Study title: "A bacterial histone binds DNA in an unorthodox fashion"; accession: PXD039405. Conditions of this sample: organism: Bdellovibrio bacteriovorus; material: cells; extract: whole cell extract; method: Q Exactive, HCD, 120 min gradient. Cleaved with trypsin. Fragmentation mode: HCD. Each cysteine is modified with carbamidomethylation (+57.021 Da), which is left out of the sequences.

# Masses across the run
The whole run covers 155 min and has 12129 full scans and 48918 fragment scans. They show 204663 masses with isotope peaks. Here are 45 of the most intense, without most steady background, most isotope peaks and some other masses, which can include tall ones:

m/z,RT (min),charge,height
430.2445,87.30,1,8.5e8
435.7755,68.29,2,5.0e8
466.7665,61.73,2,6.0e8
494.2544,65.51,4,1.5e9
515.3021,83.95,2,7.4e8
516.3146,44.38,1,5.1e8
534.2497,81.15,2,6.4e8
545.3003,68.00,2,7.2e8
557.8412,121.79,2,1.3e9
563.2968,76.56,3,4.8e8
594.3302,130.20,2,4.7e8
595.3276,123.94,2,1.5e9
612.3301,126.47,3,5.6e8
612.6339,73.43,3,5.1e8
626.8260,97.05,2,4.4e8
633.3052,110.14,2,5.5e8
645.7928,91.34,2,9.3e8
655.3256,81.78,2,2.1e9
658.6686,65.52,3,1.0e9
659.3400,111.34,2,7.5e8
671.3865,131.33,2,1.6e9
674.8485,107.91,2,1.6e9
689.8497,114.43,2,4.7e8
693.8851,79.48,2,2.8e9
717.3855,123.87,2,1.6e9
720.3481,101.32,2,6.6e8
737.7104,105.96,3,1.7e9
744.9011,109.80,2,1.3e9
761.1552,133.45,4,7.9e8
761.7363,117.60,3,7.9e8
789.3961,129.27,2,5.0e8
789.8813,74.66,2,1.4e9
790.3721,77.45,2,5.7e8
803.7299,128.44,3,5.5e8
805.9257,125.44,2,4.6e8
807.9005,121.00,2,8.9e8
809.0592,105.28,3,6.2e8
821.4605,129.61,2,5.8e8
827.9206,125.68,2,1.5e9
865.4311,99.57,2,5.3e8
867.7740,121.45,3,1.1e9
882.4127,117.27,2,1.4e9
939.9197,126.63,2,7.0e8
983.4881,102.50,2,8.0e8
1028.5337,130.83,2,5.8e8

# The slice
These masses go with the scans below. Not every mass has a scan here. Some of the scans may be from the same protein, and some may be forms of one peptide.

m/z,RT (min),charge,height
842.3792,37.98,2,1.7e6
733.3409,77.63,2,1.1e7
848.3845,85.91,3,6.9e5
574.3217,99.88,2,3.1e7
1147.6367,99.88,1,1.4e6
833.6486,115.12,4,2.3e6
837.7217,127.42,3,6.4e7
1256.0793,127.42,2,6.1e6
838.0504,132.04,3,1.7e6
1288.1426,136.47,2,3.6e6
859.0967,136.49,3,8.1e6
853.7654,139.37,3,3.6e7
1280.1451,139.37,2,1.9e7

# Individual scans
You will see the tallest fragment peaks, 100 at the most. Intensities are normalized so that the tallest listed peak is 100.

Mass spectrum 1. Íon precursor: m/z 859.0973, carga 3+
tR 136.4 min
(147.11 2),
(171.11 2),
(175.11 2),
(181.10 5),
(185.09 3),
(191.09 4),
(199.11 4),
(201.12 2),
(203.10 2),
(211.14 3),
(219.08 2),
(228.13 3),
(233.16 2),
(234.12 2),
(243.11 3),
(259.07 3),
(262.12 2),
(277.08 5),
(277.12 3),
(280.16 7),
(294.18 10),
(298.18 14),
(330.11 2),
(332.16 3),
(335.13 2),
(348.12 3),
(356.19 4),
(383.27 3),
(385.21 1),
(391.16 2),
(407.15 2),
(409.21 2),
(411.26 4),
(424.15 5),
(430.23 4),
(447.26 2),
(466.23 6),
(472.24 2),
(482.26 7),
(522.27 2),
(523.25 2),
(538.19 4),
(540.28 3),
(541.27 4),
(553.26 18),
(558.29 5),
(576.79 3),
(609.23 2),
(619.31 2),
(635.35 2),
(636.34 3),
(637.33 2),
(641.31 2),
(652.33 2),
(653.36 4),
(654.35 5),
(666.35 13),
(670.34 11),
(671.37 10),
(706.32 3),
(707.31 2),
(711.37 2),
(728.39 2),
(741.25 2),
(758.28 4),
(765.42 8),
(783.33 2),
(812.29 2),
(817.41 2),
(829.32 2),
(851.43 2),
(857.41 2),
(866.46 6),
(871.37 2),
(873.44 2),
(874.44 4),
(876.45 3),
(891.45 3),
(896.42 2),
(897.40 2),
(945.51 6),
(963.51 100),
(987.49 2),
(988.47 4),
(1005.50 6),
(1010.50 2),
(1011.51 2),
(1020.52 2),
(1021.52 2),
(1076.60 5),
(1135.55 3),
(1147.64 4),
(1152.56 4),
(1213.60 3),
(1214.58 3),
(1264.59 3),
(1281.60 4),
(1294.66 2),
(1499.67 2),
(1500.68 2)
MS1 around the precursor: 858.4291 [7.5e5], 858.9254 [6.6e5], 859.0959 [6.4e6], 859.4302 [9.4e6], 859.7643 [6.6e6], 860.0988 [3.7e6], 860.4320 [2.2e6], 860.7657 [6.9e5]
Annotation:
147.11  y1
294.18  y2
409.21  y3
466.23  y4
553.26  y5
666.35  y6
765.42  y7
866.46  y8
963.51  y9
482.26  y9^2+
1076.60  y10
1147.64  y11
1294.66  y12
203.10  b2
430.23  b4
558.29  b5
671.37  b6
728.39  b7
891.45  b8
1005.50  b9
1152.56  b10
1281.60  b11
1499.67  b13
945.51  y9-H2O
185.09  b2-H2O
298.18  b3-H2O
540.28  b5-H2O
541.27  b5-NH3
653.36  b6-H2O
654.35  b6-NH3
711.37  b7-NH3
873.44  b8-H2O
874.44  b8-NH3
987.49  b9-H2O
988.47  b9-NH3
1135.55  b10-NH3
1264.59  b11-NH3
175.11  a2
171.11  int(LG)
181.10  int(PT-H2O)
191.09  int(M(ox)A-CO)
199.11  int(PT)
201.12  int(TV)
211.14  int(IP)
219.08  int(M(ox)A)
228.13  int(LN)
234.12  int(NF-CO)
243.11  int(NQ)
259.07  int(EM(ox)-H2O)
262.12  int(NF)
277.08  int(EM(ox))
277.12  int(FE)
330.11  int(EM(ox)A-H2O)
332.16  int(M(ox)AI)
335.13  int(GYN)
348.12  int(EM(ox)A)
356.19  int(LNQ)
391.16  int(NFE)
407.15  int(SGDF)
411.26  int(IPTV)
424.15  int(FEM(ox))
538.19  int(NFEM(ox))
1500.68  b13 isotope
Putative peptide: TTLNQLGYNFEM(ox)AIPTVISGDFK
Estimated probability: 0.99
Other candidates: none in contention

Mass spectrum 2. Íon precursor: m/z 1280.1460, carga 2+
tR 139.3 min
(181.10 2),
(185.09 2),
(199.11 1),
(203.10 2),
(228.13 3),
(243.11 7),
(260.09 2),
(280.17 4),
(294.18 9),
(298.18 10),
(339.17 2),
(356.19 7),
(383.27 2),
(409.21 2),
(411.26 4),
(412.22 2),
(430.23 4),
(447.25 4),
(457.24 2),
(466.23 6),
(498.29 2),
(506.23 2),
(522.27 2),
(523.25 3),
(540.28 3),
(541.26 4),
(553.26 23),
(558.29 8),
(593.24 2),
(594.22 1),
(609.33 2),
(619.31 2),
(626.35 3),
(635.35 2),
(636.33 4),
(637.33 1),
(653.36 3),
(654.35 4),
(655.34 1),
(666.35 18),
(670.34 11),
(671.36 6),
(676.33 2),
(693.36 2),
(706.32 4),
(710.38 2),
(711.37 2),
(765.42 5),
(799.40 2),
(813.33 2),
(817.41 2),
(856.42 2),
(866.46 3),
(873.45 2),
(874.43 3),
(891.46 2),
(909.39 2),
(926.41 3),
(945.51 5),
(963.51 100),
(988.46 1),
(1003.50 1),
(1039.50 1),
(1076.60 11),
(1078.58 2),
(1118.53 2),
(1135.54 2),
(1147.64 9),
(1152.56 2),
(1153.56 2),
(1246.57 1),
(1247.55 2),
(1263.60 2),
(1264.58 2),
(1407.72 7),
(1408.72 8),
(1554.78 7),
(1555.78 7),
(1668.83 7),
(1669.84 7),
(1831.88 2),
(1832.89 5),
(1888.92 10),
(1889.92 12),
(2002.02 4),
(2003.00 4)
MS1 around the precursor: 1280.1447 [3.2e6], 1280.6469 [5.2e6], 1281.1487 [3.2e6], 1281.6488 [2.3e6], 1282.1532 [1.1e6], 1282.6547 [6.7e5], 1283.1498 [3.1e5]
Against scan 1, this peptide measures about 15.99 Da lighter. The peaks in common include that scan's y4, y5, y6, y7, y8, y9, y10 and y11.
Annotation:
294.18  y2
409.21  y3
466.23  y4
553.26  y5
666.35  y6
765.42  y7
866.46  y8
963.51  y9
1076.60  y10
1147.64  y11
1407.72  y13
1554.78  y14
1668.83  y15
1831.88  y16
1888.92  y17
2002.02  y18
203.10  b2
430.23  b4
558.29  b5
891.46  b8
1152.56  b10
945.51  y9-H2O
185.09  b2-H2O
298.18  b3-H2O
412.22  b4-H2O
540.28  b5-H2O
541.26  b5-NH3
653.36  b6-H2O
654.35  b6-NH3
710.38  b7-H2O
711.37  b7-NH3
873.45  b8-H2O
874.43  b8-NH3
988.46  b9-NH3
1135.54  b10-NH3
1263.60  b11-H2O
1264.58  b11-NH3
181.10  int(PT-H2O)
199.11  int(PT)
228.13  int(LN)
243.11  int(NQ)
260.09  int(SGD)
356.19  int(LNQ)
411.26  int(IPTV)
457.24  int(TLNQ)
498.29  int(PTVIS)
1153.56  b10 isotope
1408.72  y13 isotope
1555.78  y14 isotope
1669.84  y15 isotope
1832.89  y16 isotope
1889.92  y17 isotope
Putative peptide: TTLNQLGYNFEMAIPTVISGDFK
Estimated probability: 0.99
Other candidates: none in contention

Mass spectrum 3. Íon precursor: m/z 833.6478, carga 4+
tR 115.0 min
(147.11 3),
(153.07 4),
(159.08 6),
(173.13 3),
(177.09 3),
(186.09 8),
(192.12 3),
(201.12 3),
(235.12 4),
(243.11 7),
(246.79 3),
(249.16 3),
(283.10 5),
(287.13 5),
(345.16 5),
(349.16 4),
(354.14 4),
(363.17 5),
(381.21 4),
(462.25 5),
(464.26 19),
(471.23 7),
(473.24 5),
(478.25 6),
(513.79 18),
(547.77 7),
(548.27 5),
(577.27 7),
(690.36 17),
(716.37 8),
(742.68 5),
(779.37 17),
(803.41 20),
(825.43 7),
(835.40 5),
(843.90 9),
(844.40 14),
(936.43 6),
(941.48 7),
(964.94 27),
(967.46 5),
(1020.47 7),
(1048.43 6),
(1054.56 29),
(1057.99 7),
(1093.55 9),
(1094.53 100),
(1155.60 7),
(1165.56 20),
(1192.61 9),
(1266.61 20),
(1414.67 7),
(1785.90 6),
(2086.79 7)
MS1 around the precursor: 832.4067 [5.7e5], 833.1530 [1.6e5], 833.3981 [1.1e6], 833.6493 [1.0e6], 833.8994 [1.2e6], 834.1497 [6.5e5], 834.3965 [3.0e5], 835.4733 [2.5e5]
Annotation: nothing assigned
Putative peptide: unknown

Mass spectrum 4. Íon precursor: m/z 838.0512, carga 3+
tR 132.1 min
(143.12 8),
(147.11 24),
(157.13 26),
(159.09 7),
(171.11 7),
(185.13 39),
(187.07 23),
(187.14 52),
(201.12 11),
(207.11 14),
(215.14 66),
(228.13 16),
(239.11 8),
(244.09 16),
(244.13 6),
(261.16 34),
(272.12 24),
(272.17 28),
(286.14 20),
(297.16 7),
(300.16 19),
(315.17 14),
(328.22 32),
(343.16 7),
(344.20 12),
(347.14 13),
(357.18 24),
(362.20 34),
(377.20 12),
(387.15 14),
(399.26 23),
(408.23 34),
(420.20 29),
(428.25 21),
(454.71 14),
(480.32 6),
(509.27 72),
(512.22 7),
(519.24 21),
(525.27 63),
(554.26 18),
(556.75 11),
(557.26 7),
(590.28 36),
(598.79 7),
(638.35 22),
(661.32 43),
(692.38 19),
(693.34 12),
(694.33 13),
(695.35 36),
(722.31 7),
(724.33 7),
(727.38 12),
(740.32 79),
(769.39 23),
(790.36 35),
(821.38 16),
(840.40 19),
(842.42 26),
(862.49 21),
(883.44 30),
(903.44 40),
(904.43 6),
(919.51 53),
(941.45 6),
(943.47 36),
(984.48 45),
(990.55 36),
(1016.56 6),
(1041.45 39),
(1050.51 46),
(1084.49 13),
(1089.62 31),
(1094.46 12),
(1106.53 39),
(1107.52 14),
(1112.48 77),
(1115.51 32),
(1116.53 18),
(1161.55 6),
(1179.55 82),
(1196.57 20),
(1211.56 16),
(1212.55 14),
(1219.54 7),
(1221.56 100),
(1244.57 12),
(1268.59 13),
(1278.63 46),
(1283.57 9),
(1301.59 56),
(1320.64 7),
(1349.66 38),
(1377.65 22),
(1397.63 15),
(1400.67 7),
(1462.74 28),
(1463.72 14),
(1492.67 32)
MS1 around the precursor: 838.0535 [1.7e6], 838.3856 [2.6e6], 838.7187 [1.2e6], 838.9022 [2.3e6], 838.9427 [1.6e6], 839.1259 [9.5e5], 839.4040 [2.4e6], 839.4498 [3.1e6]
Annotation:
147.11  y1
362.20  y4
525.27  y5
638.35  y6
769.39  y7
883.44  y8
984.48  y9
1115.51  y10
1244.57  y11
1301.59  y12
1400.67  y13
239.11  b2
554.26  b5
740.32  b7
420.20  b8^2+
1041.45  b10
1112.48  b11
556.75  b11^2+
1211.56  b12
1268.59  b13
1397.63  b14
201.12  y2-NH3
344.20  y4-H2O
1283.57  y12-H2O
722.31  b7-H2O
821.38  b8-H2O
454.71  b9-H2O^2+
512.22  b10-H2O^2+
1094.46  b11-H2O
1084.49  a11
228.13  int(AVG)
286.14  int(IN(deam)G)
343.16  int(DAVG)
347.14  int(MTN)
357.18  int(AVGE)
Putative peptide: HTSIN(deam)GEVSDAVGEMTNMIYGSAK
Estimated probability: 0.95
Other candidates: none in contention

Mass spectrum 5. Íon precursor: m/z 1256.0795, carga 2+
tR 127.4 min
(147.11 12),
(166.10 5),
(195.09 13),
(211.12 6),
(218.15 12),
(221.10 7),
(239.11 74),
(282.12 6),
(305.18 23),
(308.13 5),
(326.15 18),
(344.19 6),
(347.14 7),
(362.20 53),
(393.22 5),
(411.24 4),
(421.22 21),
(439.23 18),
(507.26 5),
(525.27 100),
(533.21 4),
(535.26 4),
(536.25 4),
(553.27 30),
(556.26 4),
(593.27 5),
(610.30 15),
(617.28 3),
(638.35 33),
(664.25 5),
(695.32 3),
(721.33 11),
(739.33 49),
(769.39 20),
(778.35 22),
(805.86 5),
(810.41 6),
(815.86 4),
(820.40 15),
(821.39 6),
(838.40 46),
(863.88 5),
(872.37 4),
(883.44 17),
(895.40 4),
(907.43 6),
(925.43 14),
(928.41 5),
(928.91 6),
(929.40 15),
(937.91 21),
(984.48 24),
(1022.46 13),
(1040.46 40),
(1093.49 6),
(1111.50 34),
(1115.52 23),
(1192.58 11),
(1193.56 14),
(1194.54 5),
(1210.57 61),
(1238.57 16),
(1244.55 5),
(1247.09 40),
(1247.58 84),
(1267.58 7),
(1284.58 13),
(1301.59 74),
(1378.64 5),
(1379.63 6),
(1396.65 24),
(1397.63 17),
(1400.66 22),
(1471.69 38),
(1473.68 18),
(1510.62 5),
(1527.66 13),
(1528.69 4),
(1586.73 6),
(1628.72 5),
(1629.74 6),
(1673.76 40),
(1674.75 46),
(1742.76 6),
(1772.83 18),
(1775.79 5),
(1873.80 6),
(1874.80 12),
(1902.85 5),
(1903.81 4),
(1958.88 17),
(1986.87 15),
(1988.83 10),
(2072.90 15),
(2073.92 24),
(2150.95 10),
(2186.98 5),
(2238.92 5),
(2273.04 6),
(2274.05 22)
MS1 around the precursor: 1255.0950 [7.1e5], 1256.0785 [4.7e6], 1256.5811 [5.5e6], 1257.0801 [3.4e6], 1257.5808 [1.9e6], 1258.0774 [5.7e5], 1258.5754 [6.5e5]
Compared with scan 4, the neutral mass is about 0.99 Da lighter. Recurring here: that scan's y6, y7, y8, y9, y10, y11, y12 and y13. Shifted by that mass: scan 4's b5 to 553.27, b7 to 739.33, b10 to 1040.46, b11 to 1111.50, b12 to 1210.57.
Annotation:
147.11  y1
218.15  y2
305.18  y3
362.20  y4
525.27  y5
638.35  y6
769.39  y7
883.44  y8
984.48  y9
1115.52  y10
1244.55  y11
1301.59  y12
1400.66  y13
1471.69  y14
1586.73  y15
1673.76  y16
1772.83  y17
1958.88  y19
2072.90  y20
1093.49  y21^2+
2273.04  y22
239.11  b2
326.15  b3
439.23  b4
553.27  b5
610.30  b6
739.33  b7
838.40  b8
925.43  b9
1040.46  b10
1111.50  b11
1210.57  b12
1267.58  b13
1396.65  b14
1527.66  b15
1628.72  b16
1742.76  b17
1873.80  b18
1986.87  b19
344.19  y4-H2O
507.26  y5-H2O
1284.58  y12-NH3
221.10  b2-H2O
308.13  b3-H2O
421.22  b4-H2O
535.26  b5-H2O
536.25  b5-NH3
593.27  b6-NH3
721.33  b7-H2O
820.40  b8-H2O
821.39  b8-NH3
907.43  b9-H2O
1022.46  b10-H2O
1192.58  b12-H2O
1193.56  b12-NH3
1378.64  b14-H2O
1510.62  b15-NH3
805.86  b16-H2O^2+
928.41  b18-H2O^2+
928.91  b18-NH3^2+
211.12  a2
810.41  a8
1247.09  p-H2O^2+
1247.58  p-NH3^2+
347.14  int(MTN)
1379.63  b14-H2O isotope
1674.75  y16 isotope
1874.80  b18 isotope
2073.92  y20 isotope
Putative peptide: HTSINGEVSDAVGEMTNMIYGSAK
Estimated probability: 0.99
Other candidates: none in contention

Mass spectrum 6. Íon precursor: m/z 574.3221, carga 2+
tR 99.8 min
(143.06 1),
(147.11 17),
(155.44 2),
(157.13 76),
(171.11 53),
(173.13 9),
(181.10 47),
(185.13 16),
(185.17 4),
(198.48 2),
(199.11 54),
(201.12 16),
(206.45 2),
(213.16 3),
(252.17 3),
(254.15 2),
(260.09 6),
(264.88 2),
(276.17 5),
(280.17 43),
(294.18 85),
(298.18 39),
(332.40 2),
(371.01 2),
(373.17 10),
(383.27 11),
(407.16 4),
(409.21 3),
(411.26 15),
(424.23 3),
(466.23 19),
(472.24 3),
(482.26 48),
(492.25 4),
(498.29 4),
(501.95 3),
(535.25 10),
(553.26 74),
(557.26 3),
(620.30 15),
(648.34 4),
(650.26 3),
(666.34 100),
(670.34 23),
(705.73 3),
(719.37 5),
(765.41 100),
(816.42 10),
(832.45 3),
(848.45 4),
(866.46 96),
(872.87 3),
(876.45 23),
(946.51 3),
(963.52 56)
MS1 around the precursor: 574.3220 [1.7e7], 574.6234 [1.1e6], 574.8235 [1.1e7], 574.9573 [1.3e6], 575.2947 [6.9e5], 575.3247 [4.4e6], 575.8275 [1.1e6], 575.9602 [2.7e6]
Against scan 2, this peptide measures about 1411.65 Da lighter. Shared peaks include scan 2's y2, y3, y4, y5, y6, y7, y8 and y9.
Annotation:
147.11  y1
294.18  y2
409.21  y3
466.23  y4
553.26  y5
666.34  y6
765.41  y7
866.46  y8
963.52  y9
482.26  y9^2+
185.13  b2
276.17  y2-H2O
535.25  y5-H2O
648.34  y6-H2O
848.45  y8-H2O
157.13  a2
171.11  int(PT-CO)
173.13  int(TV-CO)
181.10  int(PT-H2O)
185.17  int(VI-CO)
199.11  int(PT)
201.12  int(TV)
213.16  int(VI)
260.09  int(SGD)
280.17  int(PTV-H2O)
298.18  int(PTV)
373.17  int(ISGD)
407.16  int(SGDF)
411.26  int(IPTV)
498.29  int(PTVIS)
Putative peptide: AIPTVISGDFK
Estimated probability: 0.99
Other candidates: none in contention

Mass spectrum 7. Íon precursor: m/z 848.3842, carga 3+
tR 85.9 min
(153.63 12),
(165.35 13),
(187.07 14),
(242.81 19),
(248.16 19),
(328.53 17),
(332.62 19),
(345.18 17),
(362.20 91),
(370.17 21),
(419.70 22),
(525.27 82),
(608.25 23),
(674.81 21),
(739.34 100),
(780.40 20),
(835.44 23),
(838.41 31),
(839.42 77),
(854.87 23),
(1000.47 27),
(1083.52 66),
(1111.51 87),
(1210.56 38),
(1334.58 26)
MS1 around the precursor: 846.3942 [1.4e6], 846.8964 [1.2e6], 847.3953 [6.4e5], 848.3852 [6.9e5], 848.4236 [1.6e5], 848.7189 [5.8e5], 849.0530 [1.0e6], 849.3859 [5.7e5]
Against scan 5, this peptide measures about 31.99 Da heavier. Shared peaks include that scan's b7, b8, b11, b12, y4 and y5.
Annotation:
362.20  y4
525.27  y5
1000.47  y9
739.34  b7
370.17  b7^2+
838.41  b8
419.70  b8^2+
1111.51  b11
1210.56  b12
345.18  y4-NH3
1083.52  y10-CH4SO
187.07  int(GE)
Putative peptide: HTSINGEVSDAVGEM(ox)TNM(ox)IYGSAK
Estimated probability: 0.90
Other candidates: none in contention

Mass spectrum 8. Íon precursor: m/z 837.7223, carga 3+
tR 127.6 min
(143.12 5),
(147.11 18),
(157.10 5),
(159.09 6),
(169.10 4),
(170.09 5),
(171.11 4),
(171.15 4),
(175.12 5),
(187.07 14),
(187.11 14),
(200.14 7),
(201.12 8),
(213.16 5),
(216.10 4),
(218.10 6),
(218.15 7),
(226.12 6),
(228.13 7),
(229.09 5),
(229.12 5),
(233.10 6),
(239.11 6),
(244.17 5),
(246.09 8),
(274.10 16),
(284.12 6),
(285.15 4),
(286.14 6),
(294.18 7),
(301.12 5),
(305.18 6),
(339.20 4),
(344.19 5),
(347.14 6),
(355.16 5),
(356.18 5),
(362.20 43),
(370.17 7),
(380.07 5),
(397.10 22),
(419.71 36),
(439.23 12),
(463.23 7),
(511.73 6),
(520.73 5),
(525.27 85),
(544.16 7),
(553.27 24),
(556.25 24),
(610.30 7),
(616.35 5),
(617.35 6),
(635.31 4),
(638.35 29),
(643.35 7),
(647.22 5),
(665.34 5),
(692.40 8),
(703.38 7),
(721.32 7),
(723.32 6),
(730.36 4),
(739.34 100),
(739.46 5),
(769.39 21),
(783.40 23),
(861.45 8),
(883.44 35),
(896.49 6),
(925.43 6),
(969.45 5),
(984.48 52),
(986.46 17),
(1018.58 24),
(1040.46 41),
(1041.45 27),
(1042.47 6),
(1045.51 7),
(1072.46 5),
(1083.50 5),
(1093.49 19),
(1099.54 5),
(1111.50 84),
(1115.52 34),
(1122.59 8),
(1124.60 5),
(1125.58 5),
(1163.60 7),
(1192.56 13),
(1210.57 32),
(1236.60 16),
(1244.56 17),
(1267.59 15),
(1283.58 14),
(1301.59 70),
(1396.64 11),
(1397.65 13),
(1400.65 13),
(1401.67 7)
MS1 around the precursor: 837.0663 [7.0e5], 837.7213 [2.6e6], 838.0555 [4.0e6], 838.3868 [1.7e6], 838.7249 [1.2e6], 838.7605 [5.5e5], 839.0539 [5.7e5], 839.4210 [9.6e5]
Same neutral mass as scan 5, at another charge and at about the same time. Shared peaks include that scan's y7, y8, y9, y10, y11, y12, y13 and y21^2+.
Annotation:
147.11  y1
218.15  y2
305.18  y3
362.20  y4
525.27  y5
638.35  y6
769.39  y7
883.44  y8
984.48  y9
1115.52  y10
1244.56  y11
1301.59  y12
1400.65  y13
1093.49  y21^2+
239.11  b2
439.23  b4
553.27  b5
610.30  b6
739.34  b7
370.17  b7^2+
419.71  b8^2+
925.43  b9
463.23  b9^2+
1040.46  b10
520.73  b10^2+
1111.50  b11
556.25  b11^2+
1210.57  b12
1267.59  b13
1396.64  b14
200.14  y2-H2O
201.12  y2-NH3
344.19  y4-H2O
1283.58  y12-H2O
721.32  b7-H2O
511.73  b10-H2O^2+
1192.56  b12-H2O
1083.50  a11
143.12  int(AV-CO)
157.10  int(VG)
169.10  int(VS-H2O)
171.11  int(AV)
187.07  int(GE)
187.11  int(VS)
216.10  int(TN)
218.10  int(NM-CO)
228.13  int(IN)
229.12  int(EV)
233.10  int(MT)
246.09  int(NM)
274.10  int(SDA)
285.15  int(ING)
286.14  int(GEV)
301.12  int(NGE)
347.14  int(MTN)
1397.65  b14 isotope
Putative peptide: HTSINGEVSDAVGEMTNMIYGSAK
Estimated probability: 0.99
Other candidates: none in contention

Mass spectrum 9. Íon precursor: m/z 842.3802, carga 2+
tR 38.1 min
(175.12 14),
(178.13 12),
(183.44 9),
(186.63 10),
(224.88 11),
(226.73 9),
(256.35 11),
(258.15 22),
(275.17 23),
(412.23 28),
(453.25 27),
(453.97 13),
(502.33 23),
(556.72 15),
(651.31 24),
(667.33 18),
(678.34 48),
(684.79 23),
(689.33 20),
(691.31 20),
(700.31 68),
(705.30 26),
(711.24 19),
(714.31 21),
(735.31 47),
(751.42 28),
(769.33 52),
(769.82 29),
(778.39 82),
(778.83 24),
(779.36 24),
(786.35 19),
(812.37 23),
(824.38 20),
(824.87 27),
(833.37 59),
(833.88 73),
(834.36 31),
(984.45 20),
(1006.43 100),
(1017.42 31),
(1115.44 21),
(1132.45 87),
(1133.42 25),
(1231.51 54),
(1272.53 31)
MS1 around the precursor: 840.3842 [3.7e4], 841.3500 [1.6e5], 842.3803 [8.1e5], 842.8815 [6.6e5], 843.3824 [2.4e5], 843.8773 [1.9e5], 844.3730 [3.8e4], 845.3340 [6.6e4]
Annotation: nothing assigned
Putative peptide: unknown

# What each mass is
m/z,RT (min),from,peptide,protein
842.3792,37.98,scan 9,unknown,-
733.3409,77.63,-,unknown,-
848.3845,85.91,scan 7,HTSINGEVSDAVGEM(ox)TNM(ox)IYGSAK,cheX
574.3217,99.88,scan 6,AIPTVISGDFK,cheX
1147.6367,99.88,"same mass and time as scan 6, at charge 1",AIPTVISGDFK,cheX
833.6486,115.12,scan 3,unknown,-
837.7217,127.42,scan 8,HTSINGEVSDAVGEMTNMIYGSAK,cheX
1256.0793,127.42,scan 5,HTSINGEVSDAVGEMTNMIYGSAK,cheX
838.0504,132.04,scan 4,HTSIN(deam)GEVSDAVGEMTNMIYGSAK,cheX
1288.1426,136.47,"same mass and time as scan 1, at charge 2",TTLNQLGYNFEM(ox)AIPTVISGDFK,cheX
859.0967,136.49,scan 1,TTLNQLGYNFEM(ox)AIPTVISGDFK,cheX
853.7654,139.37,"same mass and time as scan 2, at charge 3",TTLNQLGYNFEMAIPTVISGDFK,cheX
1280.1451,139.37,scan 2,TTLNQLGYNFEMAIPTVISGDFK,cheX

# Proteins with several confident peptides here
- Scans 1, 2, 4, 5, 6, 7 and 8: 3 peptides of Putative chemotaxis protein CheX (cheX, Q6MM24). These scans cover residues 90-136 of its 166 residues.